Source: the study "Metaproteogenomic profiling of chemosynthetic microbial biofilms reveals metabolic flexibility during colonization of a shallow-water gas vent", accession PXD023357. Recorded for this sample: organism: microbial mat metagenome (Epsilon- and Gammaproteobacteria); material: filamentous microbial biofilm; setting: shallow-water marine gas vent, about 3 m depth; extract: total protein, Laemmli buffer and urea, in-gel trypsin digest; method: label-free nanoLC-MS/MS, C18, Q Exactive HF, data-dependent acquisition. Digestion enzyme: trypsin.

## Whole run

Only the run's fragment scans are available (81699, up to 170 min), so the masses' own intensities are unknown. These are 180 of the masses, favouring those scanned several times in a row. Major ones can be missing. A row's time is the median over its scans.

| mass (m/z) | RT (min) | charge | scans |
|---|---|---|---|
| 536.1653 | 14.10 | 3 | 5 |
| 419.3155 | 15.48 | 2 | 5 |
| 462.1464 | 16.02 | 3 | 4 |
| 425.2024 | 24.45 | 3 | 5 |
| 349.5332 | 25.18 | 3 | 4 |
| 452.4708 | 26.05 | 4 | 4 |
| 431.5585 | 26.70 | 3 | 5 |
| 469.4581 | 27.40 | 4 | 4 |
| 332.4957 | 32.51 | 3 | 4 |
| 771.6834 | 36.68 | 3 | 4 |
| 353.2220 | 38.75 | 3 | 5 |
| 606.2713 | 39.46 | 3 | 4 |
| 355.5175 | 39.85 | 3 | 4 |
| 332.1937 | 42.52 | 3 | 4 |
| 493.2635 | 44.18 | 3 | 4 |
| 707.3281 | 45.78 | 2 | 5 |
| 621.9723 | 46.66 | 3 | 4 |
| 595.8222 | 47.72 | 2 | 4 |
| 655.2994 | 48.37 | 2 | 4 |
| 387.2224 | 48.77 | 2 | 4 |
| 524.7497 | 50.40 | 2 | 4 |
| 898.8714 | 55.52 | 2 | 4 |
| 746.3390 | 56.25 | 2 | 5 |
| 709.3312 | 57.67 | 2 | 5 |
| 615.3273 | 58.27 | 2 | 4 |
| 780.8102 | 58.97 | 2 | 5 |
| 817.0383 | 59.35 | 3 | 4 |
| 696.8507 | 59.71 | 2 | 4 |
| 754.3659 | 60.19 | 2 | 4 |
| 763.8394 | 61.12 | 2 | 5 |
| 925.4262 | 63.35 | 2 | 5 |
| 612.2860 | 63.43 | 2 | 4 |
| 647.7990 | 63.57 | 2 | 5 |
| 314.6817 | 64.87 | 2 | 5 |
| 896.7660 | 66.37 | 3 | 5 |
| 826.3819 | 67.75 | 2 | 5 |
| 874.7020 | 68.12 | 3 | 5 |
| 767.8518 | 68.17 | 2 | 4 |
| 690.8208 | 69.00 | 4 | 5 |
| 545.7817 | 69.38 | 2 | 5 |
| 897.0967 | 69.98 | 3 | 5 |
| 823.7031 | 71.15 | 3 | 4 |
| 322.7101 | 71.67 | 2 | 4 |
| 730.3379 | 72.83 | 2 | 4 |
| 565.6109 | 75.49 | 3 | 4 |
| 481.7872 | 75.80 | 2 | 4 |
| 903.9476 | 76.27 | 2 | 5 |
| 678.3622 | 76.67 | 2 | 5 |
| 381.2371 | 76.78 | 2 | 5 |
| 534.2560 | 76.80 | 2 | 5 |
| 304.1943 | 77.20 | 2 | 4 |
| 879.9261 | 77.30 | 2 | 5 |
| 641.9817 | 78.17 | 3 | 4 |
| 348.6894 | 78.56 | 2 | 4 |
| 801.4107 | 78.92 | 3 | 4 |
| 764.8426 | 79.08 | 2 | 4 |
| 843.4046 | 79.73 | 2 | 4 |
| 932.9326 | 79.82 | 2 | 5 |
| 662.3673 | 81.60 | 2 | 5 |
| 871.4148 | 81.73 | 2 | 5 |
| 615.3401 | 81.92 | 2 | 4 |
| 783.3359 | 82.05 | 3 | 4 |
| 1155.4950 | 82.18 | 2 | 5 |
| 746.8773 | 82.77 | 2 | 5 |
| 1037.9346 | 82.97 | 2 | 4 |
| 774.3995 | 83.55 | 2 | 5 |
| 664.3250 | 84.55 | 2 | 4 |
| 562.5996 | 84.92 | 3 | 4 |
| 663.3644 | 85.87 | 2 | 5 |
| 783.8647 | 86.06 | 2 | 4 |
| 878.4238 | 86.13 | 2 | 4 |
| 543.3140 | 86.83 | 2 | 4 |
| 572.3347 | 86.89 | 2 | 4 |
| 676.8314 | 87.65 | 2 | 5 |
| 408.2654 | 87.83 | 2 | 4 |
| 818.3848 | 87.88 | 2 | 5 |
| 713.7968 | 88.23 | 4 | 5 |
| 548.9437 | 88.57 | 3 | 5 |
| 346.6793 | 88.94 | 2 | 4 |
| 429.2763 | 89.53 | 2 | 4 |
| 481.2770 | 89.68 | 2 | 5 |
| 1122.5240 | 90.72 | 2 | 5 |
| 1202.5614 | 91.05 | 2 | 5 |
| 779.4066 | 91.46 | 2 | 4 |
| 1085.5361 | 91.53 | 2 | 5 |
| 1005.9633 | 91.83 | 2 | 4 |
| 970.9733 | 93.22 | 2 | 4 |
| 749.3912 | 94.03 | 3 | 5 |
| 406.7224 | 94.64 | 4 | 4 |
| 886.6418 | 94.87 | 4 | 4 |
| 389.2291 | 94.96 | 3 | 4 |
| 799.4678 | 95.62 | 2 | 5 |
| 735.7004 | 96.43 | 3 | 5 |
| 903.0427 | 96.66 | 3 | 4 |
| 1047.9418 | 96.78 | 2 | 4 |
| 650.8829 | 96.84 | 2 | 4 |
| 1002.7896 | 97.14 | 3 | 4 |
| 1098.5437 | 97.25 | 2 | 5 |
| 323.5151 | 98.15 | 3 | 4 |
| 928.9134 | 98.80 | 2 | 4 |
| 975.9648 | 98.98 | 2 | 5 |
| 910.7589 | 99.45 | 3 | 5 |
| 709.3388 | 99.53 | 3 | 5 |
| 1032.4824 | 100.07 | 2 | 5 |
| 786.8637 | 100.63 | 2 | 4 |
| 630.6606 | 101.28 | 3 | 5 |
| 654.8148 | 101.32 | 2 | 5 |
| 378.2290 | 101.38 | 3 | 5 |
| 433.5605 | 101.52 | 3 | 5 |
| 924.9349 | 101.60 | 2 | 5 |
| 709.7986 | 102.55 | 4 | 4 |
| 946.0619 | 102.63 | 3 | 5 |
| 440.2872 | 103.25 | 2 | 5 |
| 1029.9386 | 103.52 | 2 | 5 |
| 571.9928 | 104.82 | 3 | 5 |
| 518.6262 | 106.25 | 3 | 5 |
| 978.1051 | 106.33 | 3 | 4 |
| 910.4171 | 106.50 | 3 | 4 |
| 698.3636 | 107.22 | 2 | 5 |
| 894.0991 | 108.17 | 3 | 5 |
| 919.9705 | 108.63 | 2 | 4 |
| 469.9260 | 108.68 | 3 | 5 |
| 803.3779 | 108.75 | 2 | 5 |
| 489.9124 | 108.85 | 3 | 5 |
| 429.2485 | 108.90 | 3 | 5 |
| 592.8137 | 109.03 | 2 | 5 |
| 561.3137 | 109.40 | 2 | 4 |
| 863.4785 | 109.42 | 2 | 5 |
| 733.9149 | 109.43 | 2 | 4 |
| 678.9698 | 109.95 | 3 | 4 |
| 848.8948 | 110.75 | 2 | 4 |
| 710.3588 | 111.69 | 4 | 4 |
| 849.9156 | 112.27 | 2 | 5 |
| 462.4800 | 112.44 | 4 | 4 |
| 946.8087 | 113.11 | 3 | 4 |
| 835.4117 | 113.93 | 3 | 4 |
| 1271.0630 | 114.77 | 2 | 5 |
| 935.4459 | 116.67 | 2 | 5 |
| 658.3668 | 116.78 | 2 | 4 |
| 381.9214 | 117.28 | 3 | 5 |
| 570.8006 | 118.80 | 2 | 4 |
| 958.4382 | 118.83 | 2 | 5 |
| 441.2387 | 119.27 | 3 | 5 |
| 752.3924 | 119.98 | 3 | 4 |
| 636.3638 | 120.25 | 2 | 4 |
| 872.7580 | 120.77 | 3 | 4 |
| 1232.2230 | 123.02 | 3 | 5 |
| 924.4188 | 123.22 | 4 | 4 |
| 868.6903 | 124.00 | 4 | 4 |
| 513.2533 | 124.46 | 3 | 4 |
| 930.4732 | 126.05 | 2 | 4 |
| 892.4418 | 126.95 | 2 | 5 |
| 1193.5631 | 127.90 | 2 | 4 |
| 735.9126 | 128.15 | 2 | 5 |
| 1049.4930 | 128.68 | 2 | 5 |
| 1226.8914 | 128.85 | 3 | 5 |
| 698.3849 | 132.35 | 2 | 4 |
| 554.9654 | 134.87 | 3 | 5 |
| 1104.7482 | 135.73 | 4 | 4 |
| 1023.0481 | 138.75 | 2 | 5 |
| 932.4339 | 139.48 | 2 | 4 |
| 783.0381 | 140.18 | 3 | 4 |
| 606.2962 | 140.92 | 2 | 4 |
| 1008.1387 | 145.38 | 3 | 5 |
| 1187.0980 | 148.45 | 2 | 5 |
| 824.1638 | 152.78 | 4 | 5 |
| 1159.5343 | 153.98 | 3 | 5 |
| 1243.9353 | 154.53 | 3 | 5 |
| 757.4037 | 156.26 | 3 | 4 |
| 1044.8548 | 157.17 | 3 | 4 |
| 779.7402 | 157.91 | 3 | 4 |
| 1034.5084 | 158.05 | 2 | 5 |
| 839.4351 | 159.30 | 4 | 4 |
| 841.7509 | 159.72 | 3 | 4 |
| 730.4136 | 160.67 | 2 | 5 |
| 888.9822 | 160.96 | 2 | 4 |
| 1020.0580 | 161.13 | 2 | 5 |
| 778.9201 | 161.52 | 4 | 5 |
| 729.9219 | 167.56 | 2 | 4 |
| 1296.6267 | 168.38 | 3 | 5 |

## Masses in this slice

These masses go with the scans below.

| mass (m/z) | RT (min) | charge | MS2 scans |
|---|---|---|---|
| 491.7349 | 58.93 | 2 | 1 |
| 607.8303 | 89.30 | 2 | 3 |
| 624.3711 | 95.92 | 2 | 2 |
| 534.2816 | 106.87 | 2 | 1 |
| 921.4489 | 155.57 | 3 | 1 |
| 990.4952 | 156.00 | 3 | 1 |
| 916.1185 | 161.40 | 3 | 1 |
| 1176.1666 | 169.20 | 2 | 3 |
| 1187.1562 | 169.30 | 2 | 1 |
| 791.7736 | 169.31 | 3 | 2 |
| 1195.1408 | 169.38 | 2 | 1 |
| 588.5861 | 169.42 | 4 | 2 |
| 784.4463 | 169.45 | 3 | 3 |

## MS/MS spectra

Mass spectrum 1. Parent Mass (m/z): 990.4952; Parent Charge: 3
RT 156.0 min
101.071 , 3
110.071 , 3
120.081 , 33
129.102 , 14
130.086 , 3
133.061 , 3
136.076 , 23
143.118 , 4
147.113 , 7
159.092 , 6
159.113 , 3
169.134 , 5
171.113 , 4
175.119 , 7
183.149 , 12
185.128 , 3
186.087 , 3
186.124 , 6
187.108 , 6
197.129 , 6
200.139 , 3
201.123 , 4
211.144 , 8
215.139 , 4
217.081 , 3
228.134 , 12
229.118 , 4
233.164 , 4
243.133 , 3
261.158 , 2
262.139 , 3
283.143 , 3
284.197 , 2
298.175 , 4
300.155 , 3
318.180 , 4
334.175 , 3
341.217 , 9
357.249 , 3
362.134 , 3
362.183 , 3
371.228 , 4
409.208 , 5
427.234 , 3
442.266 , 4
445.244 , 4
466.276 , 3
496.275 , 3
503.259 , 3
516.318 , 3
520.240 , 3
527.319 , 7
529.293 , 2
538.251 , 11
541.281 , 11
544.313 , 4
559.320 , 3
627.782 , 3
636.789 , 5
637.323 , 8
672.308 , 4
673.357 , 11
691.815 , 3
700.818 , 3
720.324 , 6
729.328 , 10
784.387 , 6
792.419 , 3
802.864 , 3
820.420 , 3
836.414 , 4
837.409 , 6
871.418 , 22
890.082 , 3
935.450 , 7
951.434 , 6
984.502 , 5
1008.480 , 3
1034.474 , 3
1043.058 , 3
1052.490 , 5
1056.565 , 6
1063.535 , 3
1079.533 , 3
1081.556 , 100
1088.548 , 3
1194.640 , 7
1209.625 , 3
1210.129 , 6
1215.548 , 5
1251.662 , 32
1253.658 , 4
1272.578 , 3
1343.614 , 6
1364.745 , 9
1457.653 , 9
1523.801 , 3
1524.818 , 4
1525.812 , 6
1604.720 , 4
Matched peaks: 147.11 [y1], 262.14 [y2], 409.21 [y3], 538.25 [y4], 637.32 [y5], 784.39 [y6], 871.42 [y7], 984.50 [y8], 1081.56 [y9], 541.28 [y9^2+], 1194.64 [y10], 1251.66 [y11], 1364.75 [y12], 129.10 [y1-H2O], 130.09 [y1-NH3], 520.24 [y4-H2O], 1063.54 [y9-H2O], 211.14 [b2-NH3], 143.12 [internal LG-CO], 171.11 [internal LG], 186.09 [internal GAG], 201.12 [internal IS], 217.08 [internal DT], 229.12 [internal VE], 233.16 [internal FL-CO], 261.16 [internal FL], 284.20 [internal LGI], 298.18 [internal PIS], 318.18 [internal GFL], 334.18 [internal SFV], 445.24 [internal PISF], 544.31 [internal PISFV], 673.36 [internal PISFVE], 110.07 [immonium H], 120.08 [immonium F], 136.08 [immonium Y]
Candidate: KVENTGAHDTYGAGGFLGIPISFVEFDK - 90%

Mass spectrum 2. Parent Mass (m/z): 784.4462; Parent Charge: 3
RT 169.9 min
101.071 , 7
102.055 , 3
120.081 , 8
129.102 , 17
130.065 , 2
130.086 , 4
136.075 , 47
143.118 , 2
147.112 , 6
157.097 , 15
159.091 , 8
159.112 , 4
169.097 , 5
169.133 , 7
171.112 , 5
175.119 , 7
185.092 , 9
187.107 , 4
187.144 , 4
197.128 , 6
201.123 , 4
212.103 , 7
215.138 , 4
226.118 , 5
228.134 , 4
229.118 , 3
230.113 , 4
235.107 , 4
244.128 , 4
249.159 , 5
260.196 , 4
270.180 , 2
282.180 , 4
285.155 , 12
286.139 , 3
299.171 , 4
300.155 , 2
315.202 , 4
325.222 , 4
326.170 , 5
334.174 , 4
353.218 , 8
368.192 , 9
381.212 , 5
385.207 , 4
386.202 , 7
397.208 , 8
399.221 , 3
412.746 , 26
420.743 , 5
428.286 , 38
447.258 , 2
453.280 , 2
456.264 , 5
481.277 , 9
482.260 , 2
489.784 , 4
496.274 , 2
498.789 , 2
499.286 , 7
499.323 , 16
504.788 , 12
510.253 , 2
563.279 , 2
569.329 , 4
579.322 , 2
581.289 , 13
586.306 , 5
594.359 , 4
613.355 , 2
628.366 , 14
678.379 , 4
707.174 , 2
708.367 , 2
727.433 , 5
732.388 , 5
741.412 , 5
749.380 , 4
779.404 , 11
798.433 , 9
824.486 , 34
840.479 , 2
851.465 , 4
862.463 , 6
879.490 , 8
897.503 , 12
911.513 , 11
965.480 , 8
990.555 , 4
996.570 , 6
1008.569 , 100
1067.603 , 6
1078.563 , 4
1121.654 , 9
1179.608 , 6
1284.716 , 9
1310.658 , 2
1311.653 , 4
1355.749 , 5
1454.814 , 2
Matched peaks: 147.11 [y1], 260.20 [y2], 428.29 [y4], 499.32 [y5], 628.37 [y6], 727.43 [y7], 824.49 [y8], 412.75 [y8^2+], 911.51 [y9], 456.26 [y9^2+], 1008.57 [y10], 504.79 [y10^2+], 1121.65 [y11], 1284.72 [y12], 1355.75 [y13], 678.38 [y13^2+], 1454.81 [y14], 157.10 [b2], 285.16 [b3], 386.20 [b4], 499.29 [b5], 798.43 [b8], 897.50 [b9], 996.57 [b10], 1067.60 [b11], 130.09 [y1-NH3], 447.26 [y9-H2O^2+], 990.56 [y10-H2O], 496.27 [y10-NH3^2+], 368.19 [b4-H2O], 481.28 [b5-H2O], 482.26 [b5-NH3], 594.36 [b6-H2O], 879.49 [b9-H2O], 129.10 [a2], 143.12 [internal AV-CO], 169.10 [internal AP], 169.13 [internal PV-CO], 171.11 [internal AV], 185.09 [internal PS], 187.14 [internal TL-CO], 197.13 [internal PV], 201.12 [internal LD-CO], 212.10 [internal QT-H2O], 215.14 [internal TL], 228.13 [internal VQ], 229.12 [internal LD], 230.11 [internal QT], 235.11 [internal AY], 270.18 [internal AVV], 282.18 [internal PAI], 286.14 [internal DAV], 300.16 [internal LDA], 326.17 [internal PVE], 334.17 [internal VAY], 353.22 [internal APAI], 381.21 [internal PSPV], 385.21 [internal DAVV], 397.21 [internal PVEA], 399.22 [internal LDAV], 510.25 [internal PSPVE], 581.29 [internal PSPVEA], 101.07 [immonium Q], 102.06 [immonium E], 136.08 [immonium Y]
Candidate: GVQTLLDAVVAYLPSPVEAPAIK - 99%

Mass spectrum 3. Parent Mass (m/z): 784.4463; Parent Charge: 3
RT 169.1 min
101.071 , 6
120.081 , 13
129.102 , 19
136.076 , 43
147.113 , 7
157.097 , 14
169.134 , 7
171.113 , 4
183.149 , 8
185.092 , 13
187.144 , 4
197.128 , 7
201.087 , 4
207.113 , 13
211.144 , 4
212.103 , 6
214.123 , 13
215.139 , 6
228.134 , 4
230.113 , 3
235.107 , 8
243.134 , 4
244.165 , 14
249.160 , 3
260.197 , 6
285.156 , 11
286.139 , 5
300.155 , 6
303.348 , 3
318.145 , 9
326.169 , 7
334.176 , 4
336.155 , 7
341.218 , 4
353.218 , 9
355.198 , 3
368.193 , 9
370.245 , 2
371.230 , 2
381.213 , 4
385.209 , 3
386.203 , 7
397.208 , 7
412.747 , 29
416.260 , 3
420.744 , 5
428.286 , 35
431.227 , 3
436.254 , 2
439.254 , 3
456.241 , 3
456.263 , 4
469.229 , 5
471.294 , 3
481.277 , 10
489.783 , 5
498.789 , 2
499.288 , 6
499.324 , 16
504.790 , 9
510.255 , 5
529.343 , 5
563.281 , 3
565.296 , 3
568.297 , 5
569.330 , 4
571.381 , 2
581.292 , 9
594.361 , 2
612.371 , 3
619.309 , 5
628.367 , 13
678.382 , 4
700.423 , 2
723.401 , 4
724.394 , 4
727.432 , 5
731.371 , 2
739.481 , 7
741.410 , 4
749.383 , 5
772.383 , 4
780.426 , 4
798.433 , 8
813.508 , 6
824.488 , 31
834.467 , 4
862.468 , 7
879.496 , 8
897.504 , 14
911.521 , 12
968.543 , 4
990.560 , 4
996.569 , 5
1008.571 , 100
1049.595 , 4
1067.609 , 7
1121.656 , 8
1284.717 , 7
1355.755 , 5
Same precursor as scan 2. Shared peaks include that scan's y9, y9^2+, y10, y10^2+, y11, y12, y13 and y13^2+.
Matched peaks: 147.11 [y1], 260.20 [y2], 428.29 [y4], 499.32 [y5], 628.37 [y6], 727.43 [y7], 824.49 [y8], 412.75 [y8^2+], 911.52 [y9], 456.26 [y9^2+], 1008.57 [y10], 504.79 [y10^2+], 1121.66 [y11], 1284.72 [y12], 1355.76 [y13], 678.38 [y13^2+], 157.10 [b2], 285.16 [b3], 386.20 [b4], 499.29 [b5], 612.37 [b6], 798.43 [b8], 897.50 [b9], 996.57 [b10], 1067.61 [b11], 990.56 [y10-H2O], 368.19 [b4-H2O], 481.28 [b5-H2O], 594.36 [b6-H2O], 780.43 [b8-H2O], 879.50 [b9-H2O], 1049.60 [b11-H2O], 129.10 [a2], 471.29 [a5], 169.13 [internal PV-CO], 171.11 [internal AV], 183.15 [internal LP-CO], 185.09 [internal PS], 187.14 [internal TL-CO], 197.13 [internal PV], 201.09 [internal EA], 207.11 [internal AY-CO], 211.14 [internal LP], 212.10 [internal QT-H2O], 215.14 [internal TL], 228.13 [internal VQ], 230.11 [internal QT], 235.11 [internal AY], 286.14 [internal DAV], 300.16 [internal LDA], 326.17 [internal PVE], 334.18 [internal VAY], 341.22 [internal AVVA], 353.22 [internal APAI], 381.21 [internal PSPV], 385.21 [internal DAVV], 397.21 [internal PVEA], 510.26 [internal PSPVE], 565.30 [internal PVEAPA], 581.29 [internal PSPVEA], 101.07 [immonium Q], 136.08 [immonium Y]
Candidate: GVQTLLDAVVAYLPSPVEAPAIK - 99%

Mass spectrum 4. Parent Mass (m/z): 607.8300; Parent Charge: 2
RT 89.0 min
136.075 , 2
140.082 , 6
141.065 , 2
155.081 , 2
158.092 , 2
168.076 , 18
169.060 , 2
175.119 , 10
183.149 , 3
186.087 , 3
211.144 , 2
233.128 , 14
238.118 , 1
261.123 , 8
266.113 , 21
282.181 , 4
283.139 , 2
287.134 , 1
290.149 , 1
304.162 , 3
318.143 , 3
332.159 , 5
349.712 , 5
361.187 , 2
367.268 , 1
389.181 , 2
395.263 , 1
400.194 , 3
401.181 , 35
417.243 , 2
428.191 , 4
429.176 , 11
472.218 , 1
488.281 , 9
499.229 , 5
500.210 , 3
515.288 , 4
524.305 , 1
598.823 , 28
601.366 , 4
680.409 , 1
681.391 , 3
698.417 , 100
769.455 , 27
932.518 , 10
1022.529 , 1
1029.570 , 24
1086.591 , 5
Matched peaks: none
Candidate: unknown

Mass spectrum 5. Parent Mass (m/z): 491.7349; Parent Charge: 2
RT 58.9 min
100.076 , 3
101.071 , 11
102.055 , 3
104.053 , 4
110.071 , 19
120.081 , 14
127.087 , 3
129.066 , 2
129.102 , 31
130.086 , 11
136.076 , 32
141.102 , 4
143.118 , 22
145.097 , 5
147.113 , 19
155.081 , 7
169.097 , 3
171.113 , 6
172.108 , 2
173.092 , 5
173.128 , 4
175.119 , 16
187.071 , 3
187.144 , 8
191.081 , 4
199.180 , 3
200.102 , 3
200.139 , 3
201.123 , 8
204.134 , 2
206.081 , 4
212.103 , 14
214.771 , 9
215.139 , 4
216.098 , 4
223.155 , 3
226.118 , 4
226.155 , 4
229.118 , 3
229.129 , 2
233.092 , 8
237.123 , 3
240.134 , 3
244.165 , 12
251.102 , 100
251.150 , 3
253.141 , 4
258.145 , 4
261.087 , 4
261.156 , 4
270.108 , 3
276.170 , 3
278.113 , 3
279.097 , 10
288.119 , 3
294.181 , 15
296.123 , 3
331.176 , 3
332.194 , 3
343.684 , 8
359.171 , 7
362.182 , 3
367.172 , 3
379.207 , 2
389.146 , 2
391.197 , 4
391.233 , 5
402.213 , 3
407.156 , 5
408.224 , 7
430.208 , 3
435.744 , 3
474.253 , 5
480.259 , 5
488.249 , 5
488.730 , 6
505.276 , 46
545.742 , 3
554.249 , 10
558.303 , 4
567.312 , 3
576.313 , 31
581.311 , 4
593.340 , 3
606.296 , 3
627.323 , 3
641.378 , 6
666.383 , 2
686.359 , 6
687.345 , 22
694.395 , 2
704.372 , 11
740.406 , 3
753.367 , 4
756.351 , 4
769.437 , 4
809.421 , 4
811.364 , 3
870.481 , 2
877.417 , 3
Matched peaks: 147.11 [y1], 294.18 [y2], 408.22 [y3], 505.28 [y4], 253.14 [y4^2+], 576.31 [y5], 704.37 [y6], 279.10 [b2], 407.16 [b3], 129.10 [y1-H2O], 130.09 [y1-NH3], 276.17 [y2-H2O], 391.20 [y3-NH3], 488.25 [y4-NH3], 687.35 [y6-NH3], 261.09 [b2-H2O], 389.15 [b3-H2O], 251.10 [a2], 141.10 [internal AP-CO], 169.10 [internal AP], 172.11 [internal QA-CO], 200.10 [internal QA], 212.10 [internal PN], 359.17 [internal PNF], 430.21 [internal APNF], 101.07 [immonium Q], 120.08 [immonium F], 136.08 [immonium Y]
Candidate: DYQAPNFK - 99%

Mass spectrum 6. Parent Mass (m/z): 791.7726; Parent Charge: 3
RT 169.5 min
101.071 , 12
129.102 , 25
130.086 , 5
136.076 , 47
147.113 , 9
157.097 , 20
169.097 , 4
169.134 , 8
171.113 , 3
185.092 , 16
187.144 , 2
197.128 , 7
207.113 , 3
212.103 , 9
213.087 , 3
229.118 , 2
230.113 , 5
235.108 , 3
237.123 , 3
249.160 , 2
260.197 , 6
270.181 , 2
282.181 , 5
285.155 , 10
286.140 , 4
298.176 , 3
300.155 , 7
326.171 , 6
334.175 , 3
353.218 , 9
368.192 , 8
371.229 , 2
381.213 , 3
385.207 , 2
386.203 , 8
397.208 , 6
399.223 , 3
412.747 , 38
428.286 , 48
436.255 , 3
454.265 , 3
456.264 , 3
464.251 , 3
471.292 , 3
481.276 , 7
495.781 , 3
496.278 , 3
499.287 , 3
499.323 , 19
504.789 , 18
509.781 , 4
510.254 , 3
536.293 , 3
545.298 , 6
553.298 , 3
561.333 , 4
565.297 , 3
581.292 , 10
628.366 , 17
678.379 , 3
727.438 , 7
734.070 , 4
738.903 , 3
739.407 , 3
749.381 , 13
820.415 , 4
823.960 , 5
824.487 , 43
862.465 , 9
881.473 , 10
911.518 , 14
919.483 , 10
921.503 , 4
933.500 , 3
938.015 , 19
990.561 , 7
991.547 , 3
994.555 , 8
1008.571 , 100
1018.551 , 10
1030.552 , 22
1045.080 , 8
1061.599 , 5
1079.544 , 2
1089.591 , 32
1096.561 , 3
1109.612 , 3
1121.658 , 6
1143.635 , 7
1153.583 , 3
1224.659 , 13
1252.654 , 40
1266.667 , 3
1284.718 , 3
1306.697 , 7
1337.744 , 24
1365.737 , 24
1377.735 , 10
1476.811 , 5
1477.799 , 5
Against scan 3, the neutral mass is about 21.98 Da heavier. The peaks in common include scan 3's y8^2+, y9, y9^2+, y10, y10^2+, y11, y12 and y13^2+. Shifted by that mass: scan 3's b8 to 820.42, b9 to 919.48, b10 to 1018.55, b11 to 1089.59.
Matched peaks: 147.11 [y1], 260.20 [y2], 428.29 [y4], 499.32 [y5], 628.37 [y6], 727.44 [y7], 824.49 [y8], 412.75 [y8^2+], 911.52 [y9], 456.26 [y9^2+], 1008.57 [y10], 504.79 [y10^2+], 1121.66 [y11], 561.33 [y11^2+], 1284.72 [y12], 678.38 [y13^2+], 881.47 [y17^2+], 938.02 [y18^2+], 994.56 [y19^2+], 1045.08 [y20^2+], 157.10 [b2], 285.16 [b3], 386.20 [b4], 499.29 [b5], 749.38 [b7], 820.42 [b8], 919.48 [b9], 1018.55 [b10], 1089.59 [b11], 1252.65 [b12], 1365.74 [b13], 130.09 [y1-NH3], 990.56 [y10-H2O], 991.55 [y10-NH3], 495.78 [y10-H2O^2+], 496.28 [y10-NH3^2+], 1337.74 [y13-H2O], 368.19 [b4-H2O], 481.28 [b5-H2O], 129.10 [a2], 471.29 [a5], 1061.60 [a11], 1224.66 [a12], 169.10 [internal AP], 169.13 [internal PV-CO], 171.11 [internal AV], 185.09 [internal PS], 197.13 [internal PV], 207.11 [internal AY-CO], 212.10 [internal QT-H2O], 229.12 [internal VE], 230.11 [internal QT], 235.11 [internal AY], 270.18 [internal AVV], 282.18 [internal PAI], 298.18 [internal LPS], 300.16 [internal VEA], 326.17 [internal PVE], 334.18 [internal VAY], 353.22 [internal APAI], 381.21 [internal PSPV], 397.21 [internal PVEA], 510.25 [internal PSPVE], 565.30 [internal PVEAPA], 581.29 [internal PSPVEA], 101.07 [immonium Q], 136.08 [immonium Y]
Candidate: GVQTLLDAVVAYLPSPVEAPAIK, carrying a sodium ion in place of a proton (+21.982 Da) at an undetermined site - 90%

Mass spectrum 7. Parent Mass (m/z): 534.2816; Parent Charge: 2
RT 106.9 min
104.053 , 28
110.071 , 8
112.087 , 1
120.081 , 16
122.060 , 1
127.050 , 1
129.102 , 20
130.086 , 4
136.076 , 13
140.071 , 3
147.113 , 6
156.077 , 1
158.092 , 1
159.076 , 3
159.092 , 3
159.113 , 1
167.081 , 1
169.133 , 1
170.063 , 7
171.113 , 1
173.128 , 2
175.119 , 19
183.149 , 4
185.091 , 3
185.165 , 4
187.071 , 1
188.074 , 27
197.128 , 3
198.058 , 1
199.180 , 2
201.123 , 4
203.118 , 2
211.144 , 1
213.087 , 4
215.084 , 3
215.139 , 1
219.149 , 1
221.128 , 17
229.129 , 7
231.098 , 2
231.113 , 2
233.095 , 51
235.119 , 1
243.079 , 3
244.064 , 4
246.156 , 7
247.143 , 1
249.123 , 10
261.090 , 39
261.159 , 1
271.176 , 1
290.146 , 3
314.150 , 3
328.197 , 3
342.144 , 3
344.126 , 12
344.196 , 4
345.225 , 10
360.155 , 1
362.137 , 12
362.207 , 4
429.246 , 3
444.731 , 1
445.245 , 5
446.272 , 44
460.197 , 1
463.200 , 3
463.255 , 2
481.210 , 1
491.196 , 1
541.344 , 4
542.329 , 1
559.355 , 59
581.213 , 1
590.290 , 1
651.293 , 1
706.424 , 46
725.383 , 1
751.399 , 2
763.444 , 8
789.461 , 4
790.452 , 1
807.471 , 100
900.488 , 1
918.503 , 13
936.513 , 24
Matched peaks: 175.12 [y1], 246.16 [y2], 345.23 [y3], 446.27 [y4], 559.36 [y5], 706.42 [y6], 807.47 [y7], 936.51 [y8], 261.09 [b2], 362.14 [b3], 158.09 [y1-NH3], 229.13 [y2-NH3], 328.20 [y3-NH3], 429.25 [y4-NH3], 541.34 [y5-H2O], 542.33 [y5-NH3], 271.18 [y5-H2O^2+], 789.46 [y7-H2O], 790.45 [y7-NH3], 918.50 [y8-H2O], 243.08 [b2-H2O], 344.13 [b3-H2O], 491.20 [b4-H2O], 233.10 [a2], 171.11 [internal VA], 173.13 [internal TV-CO], 197.13 [internal LT-H2O], 201.12 [internal TV], 213.09 [internal ET-H2O], 215.14 [internal LT], 221.13 [internal TF-CO], 231.10 [internal ET], 231.11 [internal TF-H2O], 249.12 [internal TF], 261.16 [internal FL], 344.20 [internal TFL-H2O], 362.21 [internal TFL], 463.26 [internal TFLT], 104.05 [immonium M], 112.09 [immonium R-NH3], 120.08 [immonium F]
Candidate: METFLTVAR - 99%

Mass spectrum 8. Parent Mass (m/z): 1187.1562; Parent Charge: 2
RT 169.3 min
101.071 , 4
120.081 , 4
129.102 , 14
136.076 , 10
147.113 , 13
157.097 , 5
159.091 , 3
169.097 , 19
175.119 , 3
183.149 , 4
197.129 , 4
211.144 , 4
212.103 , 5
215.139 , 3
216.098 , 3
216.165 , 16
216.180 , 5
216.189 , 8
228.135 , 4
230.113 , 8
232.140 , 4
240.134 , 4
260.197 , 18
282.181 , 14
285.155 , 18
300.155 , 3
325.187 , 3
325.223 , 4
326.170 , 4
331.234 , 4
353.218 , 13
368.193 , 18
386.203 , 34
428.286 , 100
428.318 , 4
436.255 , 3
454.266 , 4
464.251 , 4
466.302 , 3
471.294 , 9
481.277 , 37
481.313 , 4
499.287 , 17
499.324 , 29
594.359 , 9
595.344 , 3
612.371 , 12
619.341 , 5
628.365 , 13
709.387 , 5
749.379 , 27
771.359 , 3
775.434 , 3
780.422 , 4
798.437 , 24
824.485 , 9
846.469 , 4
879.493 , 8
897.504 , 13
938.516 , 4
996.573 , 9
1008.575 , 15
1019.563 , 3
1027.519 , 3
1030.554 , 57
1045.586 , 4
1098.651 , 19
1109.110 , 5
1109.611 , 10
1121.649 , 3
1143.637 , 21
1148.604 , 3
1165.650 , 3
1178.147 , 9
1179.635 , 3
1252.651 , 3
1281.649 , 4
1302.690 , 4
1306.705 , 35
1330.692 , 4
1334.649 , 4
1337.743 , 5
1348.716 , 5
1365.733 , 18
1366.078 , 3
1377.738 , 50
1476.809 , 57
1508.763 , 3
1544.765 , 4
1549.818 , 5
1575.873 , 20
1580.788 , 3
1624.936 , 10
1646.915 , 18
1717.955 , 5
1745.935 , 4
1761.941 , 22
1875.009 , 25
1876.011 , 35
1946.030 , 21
Matched peaks: none
Candidate: no peptide assigned

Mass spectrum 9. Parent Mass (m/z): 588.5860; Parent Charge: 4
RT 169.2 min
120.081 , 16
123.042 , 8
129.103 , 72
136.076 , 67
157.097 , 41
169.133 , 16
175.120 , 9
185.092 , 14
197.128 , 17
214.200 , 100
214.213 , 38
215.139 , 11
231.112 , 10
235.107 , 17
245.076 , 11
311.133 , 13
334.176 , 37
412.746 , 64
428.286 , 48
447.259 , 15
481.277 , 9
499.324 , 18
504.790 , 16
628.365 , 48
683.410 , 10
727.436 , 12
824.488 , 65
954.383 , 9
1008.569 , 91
The same neutral mass as scan 2, at another charge. Recurring here: that scan's y4, y5, y6, y7, y8, y8^2+, y10 and y10^2+.
Matched peaks: 428.29 [y4], 499.32 [y5], 628.37 [y6], 727.44 [y7], 824.49 [y8], 412.75 [y8^2+], 1008.57 [y10], 504.79 [y10^2+], 157.10 [b2], 447.26 [y9-H2O^2+], 481.28 [b5-H2O], 129.10 [a2], 169.13 [internal PV-CO], 185.09 [internal PS], 197.13 [internal PV], 215.14 [internal TL], 235.11 [internal AY], 334.18 [internal VAY], 136.08 [immonium Y]
Candidate: GVQTLLDAVVAYLPSPVEAPAIK - 90%

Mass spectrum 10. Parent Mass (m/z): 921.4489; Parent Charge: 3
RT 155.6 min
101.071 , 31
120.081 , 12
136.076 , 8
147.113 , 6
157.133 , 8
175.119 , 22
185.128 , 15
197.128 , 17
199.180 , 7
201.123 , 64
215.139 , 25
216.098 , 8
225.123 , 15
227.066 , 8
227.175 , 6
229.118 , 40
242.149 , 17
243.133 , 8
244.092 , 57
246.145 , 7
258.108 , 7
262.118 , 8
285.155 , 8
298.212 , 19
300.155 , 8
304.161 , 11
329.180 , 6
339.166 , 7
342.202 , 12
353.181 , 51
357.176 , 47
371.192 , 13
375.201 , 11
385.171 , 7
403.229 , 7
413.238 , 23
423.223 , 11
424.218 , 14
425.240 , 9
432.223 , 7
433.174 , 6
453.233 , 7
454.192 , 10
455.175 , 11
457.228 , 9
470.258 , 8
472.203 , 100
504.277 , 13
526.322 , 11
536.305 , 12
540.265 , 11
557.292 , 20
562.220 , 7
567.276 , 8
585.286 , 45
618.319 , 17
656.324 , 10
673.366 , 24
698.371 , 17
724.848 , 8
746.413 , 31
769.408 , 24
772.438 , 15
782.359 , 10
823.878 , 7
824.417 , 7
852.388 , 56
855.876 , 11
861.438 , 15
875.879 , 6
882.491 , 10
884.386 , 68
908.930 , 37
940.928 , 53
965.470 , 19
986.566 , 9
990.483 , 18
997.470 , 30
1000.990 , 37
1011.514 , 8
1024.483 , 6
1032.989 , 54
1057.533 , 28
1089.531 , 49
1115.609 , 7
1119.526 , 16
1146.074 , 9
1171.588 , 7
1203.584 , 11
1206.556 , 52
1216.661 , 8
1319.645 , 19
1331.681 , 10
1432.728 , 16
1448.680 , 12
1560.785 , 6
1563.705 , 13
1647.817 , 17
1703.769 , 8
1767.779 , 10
Matched peaks: 175.12 [y1], 304.16 [y2], 403.23 [y3], 504.28 [y4], 618.32 [y5], 746.41 [y6], 861.44 [y7], 990.48 [y8], 1119.53 [y9], 1206.56 [y10], 1319.65 [y11], 1448.68 [y12], 724.85 [y12^2+], 1563.71 [y13], 782.36 [y13^2+], 855.88 [y14^2+], 1767.78 [y15], 884.39 [y15^2+], 940.93 [y16^2+], 997.47 [y17^2+], 1032.99 [y18^2+], 1089.53 [y19^2+], 1146.07 [y20^2+], 1203.58 [y21^2+], 229.12 [b2], 357.18 [b3], 472.20 [b4], 585.29 [b5], 698.37 [b6], 769.41 [b7], 882.49 [b8], 823.88 [y14-CH4SO^2+], 1703.77 [y15-CH4SO], 852.39 [y15-CH4SO^2+], 875.88 [y15-NH3^2+], 908.93 [y16-CH4SO^2+], 965.47 [y17-CH4SO^2+], 1000.99 [y18-CH4SO^2+], 1024.48 [y18-NH3^2+], 1057.53 [y19-CH4SO^2+], 1171.59 [y21-CH4SO^2+], 339.17 [b3-H2O], 454.19 [b4-H2O], 455.18 [b4-NH3], 567.28 [b5-H2O], 201.12 [a2], 329.18 [a3], 557.29 [a5], 157.13 [internal IA-CO], 185.13 [internal IA], 199.18 [internal II-CO], 215.14 [internal EL-CO], 216.10 [internal NT], 225.12 [internal EL-H2O], 227.18 [internal II], 242.15 [internal LQ], 243.13 [internal EL], 244.09 [internal QD], 298.21 [internal IIA], 342.20 [internal DII], 413.24 [internal DIIA], 433.17 [internal LGM(+15.99)D], 470.26 [internal LQDI], 101.07 [immonium Q]
Candidate: DLQDIIAILGM(+15.99)DELSEEDKNTVER - 99%

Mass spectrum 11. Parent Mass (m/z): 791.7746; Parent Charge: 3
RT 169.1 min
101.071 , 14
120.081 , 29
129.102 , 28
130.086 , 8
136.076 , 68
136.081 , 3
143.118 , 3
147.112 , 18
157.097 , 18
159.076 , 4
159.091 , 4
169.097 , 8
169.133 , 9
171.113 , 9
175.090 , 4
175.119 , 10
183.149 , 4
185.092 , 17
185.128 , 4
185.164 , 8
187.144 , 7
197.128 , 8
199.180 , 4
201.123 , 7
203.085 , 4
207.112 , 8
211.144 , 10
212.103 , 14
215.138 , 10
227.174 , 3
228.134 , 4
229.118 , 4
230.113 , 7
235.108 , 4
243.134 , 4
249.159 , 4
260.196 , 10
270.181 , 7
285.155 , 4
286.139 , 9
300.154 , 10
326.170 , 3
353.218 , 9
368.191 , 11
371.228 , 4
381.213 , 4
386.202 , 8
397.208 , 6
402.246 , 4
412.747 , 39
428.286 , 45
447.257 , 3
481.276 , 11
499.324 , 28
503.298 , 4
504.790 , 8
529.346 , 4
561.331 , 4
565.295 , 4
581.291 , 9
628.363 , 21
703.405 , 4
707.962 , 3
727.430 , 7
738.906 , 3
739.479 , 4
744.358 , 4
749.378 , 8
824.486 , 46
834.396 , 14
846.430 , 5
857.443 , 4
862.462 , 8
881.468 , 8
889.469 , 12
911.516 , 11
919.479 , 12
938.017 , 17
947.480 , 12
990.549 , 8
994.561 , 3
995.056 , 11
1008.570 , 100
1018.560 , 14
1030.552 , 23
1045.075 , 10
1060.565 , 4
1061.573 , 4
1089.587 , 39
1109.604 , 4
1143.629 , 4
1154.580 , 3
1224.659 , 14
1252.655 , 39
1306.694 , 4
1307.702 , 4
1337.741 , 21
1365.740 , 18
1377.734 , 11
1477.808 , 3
The same precursor as scan 6 and at about the same time. The peaks in common include that scan's y9, y10, y10^2+, y11^2+, y17^2+, y18^2+, y19^2+ and y20^2+.
Matched peaks: 147.11 [y1], 260.20 [y2], 428.29 [y4], 499.32 [y5], 628.36 [y6], 727.43 [y7], 824.49 [y8], 412.75 [y8^2+], 911.52 [y9], 1008.57 [y10], 504.79 [y10^2+], 561.33 [y11^2+], 881.47 [y17^2+], 938.02 [y18^2+], 994.56 [y19^2+], 1045.08 [y20^2+], 157.10 [b2], 285.16 [b3], 386.20 [b4], 749.38 [b7], 919.48 [b9], 1018.56 [b10], 1089.59 [b11], 1252.66 [b12], 1365.74 [b13], 130.09 [y1-NH3], 447.26 [y9-H2O^2+], 990.55 [y10-H2O], 1337.74 [y13-H2O], 368.19 [b4-H2O], 481.28 [b5-H2O], 129.10 [a2], 1224.66 [a12], 143.12 [internal AV-CO], 169.10 [internal AP], 169.13 [internal PV-CO], 171.11 [internal AV], 183.15 [internal LP-CO], 185.09 [internal PS], 185.13 [internal AI], 187.14 [internal TL-CO], 197.13 [internal PV], 199.18 [internal LL-CO], 201.12 [internal VE-CO], 207.11 [internal AY-CO], 211.14 [internal LP], 212.10 [internal QT-H2O], 215.14 [internal TL], 227.17 [internal LL], 228.13 [internal VQ], 229.12 [internal VE], 230.11 [internal QT], 235.11 [internal AY], 270.18 [internal AVV], 300.15 [internal VEA], 326.17 [internal PVE], 353.22 [internal APAI], 381.21 [internal PSPV], 397.21 [internal PVEA], 565.30 [internal PVEAPA], 581.29 [internal PSPVEA], 101.07 [immonium Q], 136.08 [immonium Y]
Candidate: GVQTLLDAVVAYLPSPVEAPAIK with a sodium ion in place of a proton (+21.982 Da) (unlocalised) - 90%

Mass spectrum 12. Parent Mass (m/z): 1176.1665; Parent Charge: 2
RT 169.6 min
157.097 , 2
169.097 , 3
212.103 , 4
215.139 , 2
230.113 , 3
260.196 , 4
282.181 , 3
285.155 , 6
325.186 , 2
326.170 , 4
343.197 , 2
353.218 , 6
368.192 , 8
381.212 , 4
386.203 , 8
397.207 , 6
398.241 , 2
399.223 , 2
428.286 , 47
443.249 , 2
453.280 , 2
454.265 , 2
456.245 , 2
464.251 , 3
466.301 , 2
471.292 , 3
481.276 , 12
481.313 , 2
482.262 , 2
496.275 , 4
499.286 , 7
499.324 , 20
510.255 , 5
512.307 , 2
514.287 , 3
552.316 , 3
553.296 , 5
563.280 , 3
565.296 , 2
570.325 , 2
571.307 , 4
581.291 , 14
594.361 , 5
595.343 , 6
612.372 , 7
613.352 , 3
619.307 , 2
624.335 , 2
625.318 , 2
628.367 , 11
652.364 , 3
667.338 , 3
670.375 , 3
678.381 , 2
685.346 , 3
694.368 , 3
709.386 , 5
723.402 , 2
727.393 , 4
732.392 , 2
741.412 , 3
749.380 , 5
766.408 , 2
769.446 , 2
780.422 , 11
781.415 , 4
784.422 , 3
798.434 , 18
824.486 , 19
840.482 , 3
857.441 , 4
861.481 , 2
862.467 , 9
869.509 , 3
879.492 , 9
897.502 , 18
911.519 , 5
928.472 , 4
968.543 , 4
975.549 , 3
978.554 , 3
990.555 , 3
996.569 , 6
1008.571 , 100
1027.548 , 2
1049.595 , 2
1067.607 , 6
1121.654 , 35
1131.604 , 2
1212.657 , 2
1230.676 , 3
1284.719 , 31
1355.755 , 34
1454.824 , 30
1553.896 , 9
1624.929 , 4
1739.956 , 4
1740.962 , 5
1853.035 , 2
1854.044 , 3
Same neutral mass as scan 3, at another charge and at about the same time. Recurring here: that scan's y6, y8, y9, y10, y11, y12, y13 and y13^2+.
Matched peaks: 260.20 [y2], 428.29 [y4], 499.32 [y5], 628.37 [y6], 824.49 [y8], 911.52 [y9], 1008.57 [y10], 1121.65 [y11], 1284.72 [y12], 1355.76 [y13], 678.38 [y13^2+], 1454.82 [y14], 1553.90 [y15], 1624.93 [y16], 1739.96 [y17], 157.10 [b2], 285.16 [b3], 386.20 [b4], 499.29 [b5], 612.37 [b6], 727.39 [b7], 798.43 [b8], 897.50 [b9], 996.57 [b10], 1067.61 [b11], 1230.68 [b12], 990.56 [y10-H2O], 861.48 [y17-H2O^2+], 368.19 [b4-H2O], 481.28 [b5-H2O], 482.26 [b5-NH3], 594.36 [b6-H2O], 595.34 [b6-NH3], 709.39 [b7-H2O], 780.42 [b8-H2O], 781.42 [b8-NH3], 879.49 [b9-H2O], 978.55 [b10-H2O], 1049.60 [b11-H2O], 1212.66 [b12-H2O], 471.29 [a5], 869.51 [a9], 169.10 [internal AP], 212.10 [internal QT-H2O], 215.14 [internal TL], 230.11 [internal QT], 282.18 [internal PAI], 325.19 [internal QTL-H2O], 326.17 [internal PVE], 343.20 [internal QTL], 353.22 [internal APAI], 381.21 [internal PSPV], 397.21 [internal PVEA], 399.22 [internal LDAV], 443.25 [internal TLLD], 510.26 [internal PSPVE], 565.30 [internal PVEAPA], 581.29 [internal PSPVEA], 1740.96 [y17 iso1]
Candidate: GVQTLLDAVVAYLPSPVEAPAIK - 99%

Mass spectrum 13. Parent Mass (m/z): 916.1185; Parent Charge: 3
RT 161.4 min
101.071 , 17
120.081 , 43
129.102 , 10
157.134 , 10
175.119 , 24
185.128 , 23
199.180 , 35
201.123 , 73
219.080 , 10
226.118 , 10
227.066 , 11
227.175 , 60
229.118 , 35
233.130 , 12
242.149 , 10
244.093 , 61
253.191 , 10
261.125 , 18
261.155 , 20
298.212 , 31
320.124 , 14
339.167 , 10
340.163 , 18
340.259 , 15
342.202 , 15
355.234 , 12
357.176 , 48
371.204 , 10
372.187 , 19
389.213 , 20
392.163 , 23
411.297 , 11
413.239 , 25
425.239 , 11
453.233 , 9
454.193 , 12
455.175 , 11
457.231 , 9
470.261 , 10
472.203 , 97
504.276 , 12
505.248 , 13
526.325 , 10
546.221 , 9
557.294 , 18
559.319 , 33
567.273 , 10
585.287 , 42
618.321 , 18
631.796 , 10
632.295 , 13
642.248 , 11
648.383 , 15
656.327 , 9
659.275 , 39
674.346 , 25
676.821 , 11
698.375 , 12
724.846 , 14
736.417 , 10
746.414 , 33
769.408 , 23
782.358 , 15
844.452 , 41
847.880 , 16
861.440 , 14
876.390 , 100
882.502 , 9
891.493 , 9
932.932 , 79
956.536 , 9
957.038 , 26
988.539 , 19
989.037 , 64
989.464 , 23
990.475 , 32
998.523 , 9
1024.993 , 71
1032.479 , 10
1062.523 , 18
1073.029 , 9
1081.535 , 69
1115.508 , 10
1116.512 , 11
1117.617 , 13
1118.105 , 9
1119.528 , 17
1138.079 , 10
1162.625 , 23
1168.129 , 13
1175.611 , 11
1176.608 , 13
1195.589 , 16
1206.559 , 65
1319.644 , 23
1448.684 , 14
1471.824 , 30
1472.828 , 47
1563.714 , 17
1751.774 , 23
Against scan 10, this peptide measures about 15.99 Da lighter. The peaks in common include that scan's y8, y9, y10, y11, y12, y12^2+, y13 and y13^2+. Moved by the same mass, divided by the ion's charge: that scan's y14^2+ to 847.88, y15 to 1751.77, y15^2+ to 876.39, y16^2+ to 932.93, y18^2+ to 1024.99.
Matched peaks: 175.12 [y1], 504.28 [y4], 618.32 [y5], 746.41 [y6], 861.44 [y7], 990.48 [y8], 1119.53 [y9], 1206.56 [y10], 1319.64 [y11], 1448.68 [y12], 724.85 [y12^2+], 1563.71 [y13], 782.36 [y13^2+], 847.88 [y14^2+], 1751.77 [y15], 876.39 [y15^2+], 932.93 [y16^2+], 1024.99 [y18^2+], 1081.54 [y19^2+], 1138.08 [y20^2+], 1195.59 [y21^2+], 229.12 [b2], 357.18 [b3], 472.20 [b4], 585.29 [b5], 698.38 [b6], 769.41 [b7], 1073.03 [y19-NH3^2+], 339.17 [b3-H2O], 454.19 [b4-H2O], 455.18 [b4-NH3], 567.27 [b5-H2O], 201.12 [a2], 557.29 [a5], 157.13 [internal IA-CO], 185.13 [internal IA], 199.18 [internal II-CO], 227.18 [internal II], 242.15 [internal LQ], 244.09 [internal QD], 298.21 [internal IIA], 342.20 [internal DII], 355.23 [internal AILG], 411.30 [internal IIAI], 413.24 [internal DIIA], 470.26 [internal LQDI], 101.07 [immonium Q]
Candidate: DLQDIIAILGMDELSEEDKNTVER - 99%

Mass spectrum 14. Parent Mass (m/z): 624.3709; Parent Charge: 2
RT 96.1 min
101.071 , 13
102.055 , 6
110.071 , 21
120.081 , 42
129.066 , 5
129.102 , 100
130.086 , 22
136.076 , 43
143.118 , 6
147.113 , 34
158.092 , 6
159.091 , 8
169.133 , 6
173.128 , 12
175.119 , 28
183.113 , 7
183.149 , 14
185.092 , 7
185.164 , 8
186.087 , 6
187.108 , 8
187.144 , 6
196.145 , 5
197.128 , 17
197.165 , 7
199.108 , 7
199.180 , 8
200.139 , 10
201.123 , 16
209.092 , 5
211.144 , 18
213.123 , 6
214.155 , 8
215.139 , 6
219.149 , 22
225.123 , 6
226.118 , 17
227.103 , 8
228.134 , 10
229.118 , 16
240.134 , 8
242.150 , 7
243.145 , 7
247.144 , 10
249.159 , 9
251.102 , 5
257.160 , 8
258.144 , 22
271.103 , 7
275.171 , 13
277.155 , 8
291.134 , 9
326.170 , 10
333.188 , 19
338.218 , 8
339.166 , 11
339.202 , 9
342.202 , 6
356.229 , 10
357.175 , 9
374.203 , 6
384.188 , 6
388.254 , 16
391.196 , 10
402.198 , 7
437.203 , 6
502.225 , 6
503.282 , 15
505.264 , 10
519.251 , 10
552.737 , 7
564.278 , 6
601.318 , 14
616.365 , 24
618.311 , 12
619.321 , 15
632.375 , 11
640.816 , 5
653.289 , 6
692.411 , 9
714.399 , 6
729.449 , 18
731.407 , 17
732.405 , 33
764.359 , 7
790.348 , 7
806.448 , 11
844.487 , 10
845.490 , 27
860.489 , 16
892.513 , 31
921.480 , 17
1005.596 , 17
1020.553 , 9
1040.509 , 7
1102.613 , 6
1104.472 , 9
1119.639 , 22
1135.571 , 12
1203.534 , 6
Matched peaks: 147.11 [y1], 275.17 [y2], 388.25 [y3], 503.28 [y4], 616.37 [y5], 729.45 [y6], 892.51 [y7], 1005.60 [y8], 1119.64 [y9], 243.15 [b2], 356.23 [b3], 632.38 [b5], 860.49 [b7], 129.10 [y1-H2O], 130.09 [y1-NH3], 257.16 [y2-H2O], 258.14 [y2-NH3], 1102.61 [y9-NH3], 226.12 [b2-NH3], 338.22 [b3-H2O], 339.20 [b3-NH3], 342.20 [internal IID], 357.18 [internal DLQ], 391.20 [internal NIY], 505.26 [internal YIID], 101.07 [immonium Q], 136.08 [immonium Y]
Candidate: KNIYIIDLQK - 99%

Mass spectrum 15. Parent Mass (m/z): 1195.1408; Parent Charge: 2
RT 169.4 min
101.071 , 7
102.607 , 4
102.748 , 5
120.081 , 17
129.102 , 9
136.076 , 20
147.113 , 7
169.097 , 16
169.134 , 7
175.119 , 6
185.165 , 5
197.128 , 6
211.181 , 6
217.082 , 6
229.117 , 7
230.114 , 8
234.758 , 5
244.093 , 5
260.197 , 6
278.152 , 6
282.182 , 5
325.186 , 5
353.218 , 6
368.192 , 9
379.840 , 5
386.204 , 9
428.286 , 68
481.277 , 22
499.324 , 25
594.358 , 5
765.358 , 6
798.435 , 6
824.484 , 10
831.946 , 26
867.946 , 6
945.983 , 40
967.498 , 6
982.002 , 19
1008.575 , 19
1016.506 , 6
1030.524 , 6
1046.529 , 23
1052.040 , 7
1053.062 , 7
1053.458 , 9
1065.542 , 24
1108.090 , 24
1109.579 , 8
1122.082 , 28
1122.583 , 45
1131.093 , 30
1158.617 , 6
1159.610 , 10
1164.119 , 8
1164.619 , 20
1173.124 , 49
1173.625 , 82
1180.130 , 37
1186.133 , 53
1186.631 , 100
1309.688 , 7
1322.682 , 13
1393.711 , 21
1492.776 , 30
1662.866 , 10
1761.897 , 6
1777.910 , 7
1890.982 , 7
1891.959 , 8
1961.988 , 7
Matched peaks: none
Candidate: no peptide assigned

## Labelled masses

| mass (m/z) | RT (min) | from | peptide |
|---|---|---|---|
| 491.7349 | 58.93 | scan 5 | DYQAPNFK |
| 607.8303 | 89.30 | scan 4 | unknown |
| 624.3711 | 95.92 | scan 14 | KNIYIIDLQK |
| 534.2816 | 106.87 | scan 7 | METFLTVAR |
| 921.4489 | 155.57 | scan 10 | DLQDIIAILGM(+15.99)DELSEEDKNTVER |
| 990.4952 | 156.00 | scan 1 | KVENTGAHDTYGAGGFLGIPISFVEFDK |
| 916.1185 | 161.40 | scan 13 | DLQDIIAILGMDELSEEDKNTVER |
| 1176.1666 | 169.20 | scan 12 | GVQTLLDAVVAYLPSPVEAPAIK |
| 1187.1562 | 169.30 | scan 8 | unknown |
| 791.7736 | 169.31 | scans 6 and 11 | GVQTLLDAVVAYLPSPVEAPAIK + a sodium ion in place of a proton (+21.982 Da) (site open) |
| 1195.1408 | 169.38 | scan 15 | unknown |
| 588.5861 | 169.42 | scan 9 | GVQTLLDAVVAYLPSPVEAPAIK |
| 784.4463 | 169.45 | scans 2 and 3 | GVQTLLDAVVAYLPSPVEAPAIK |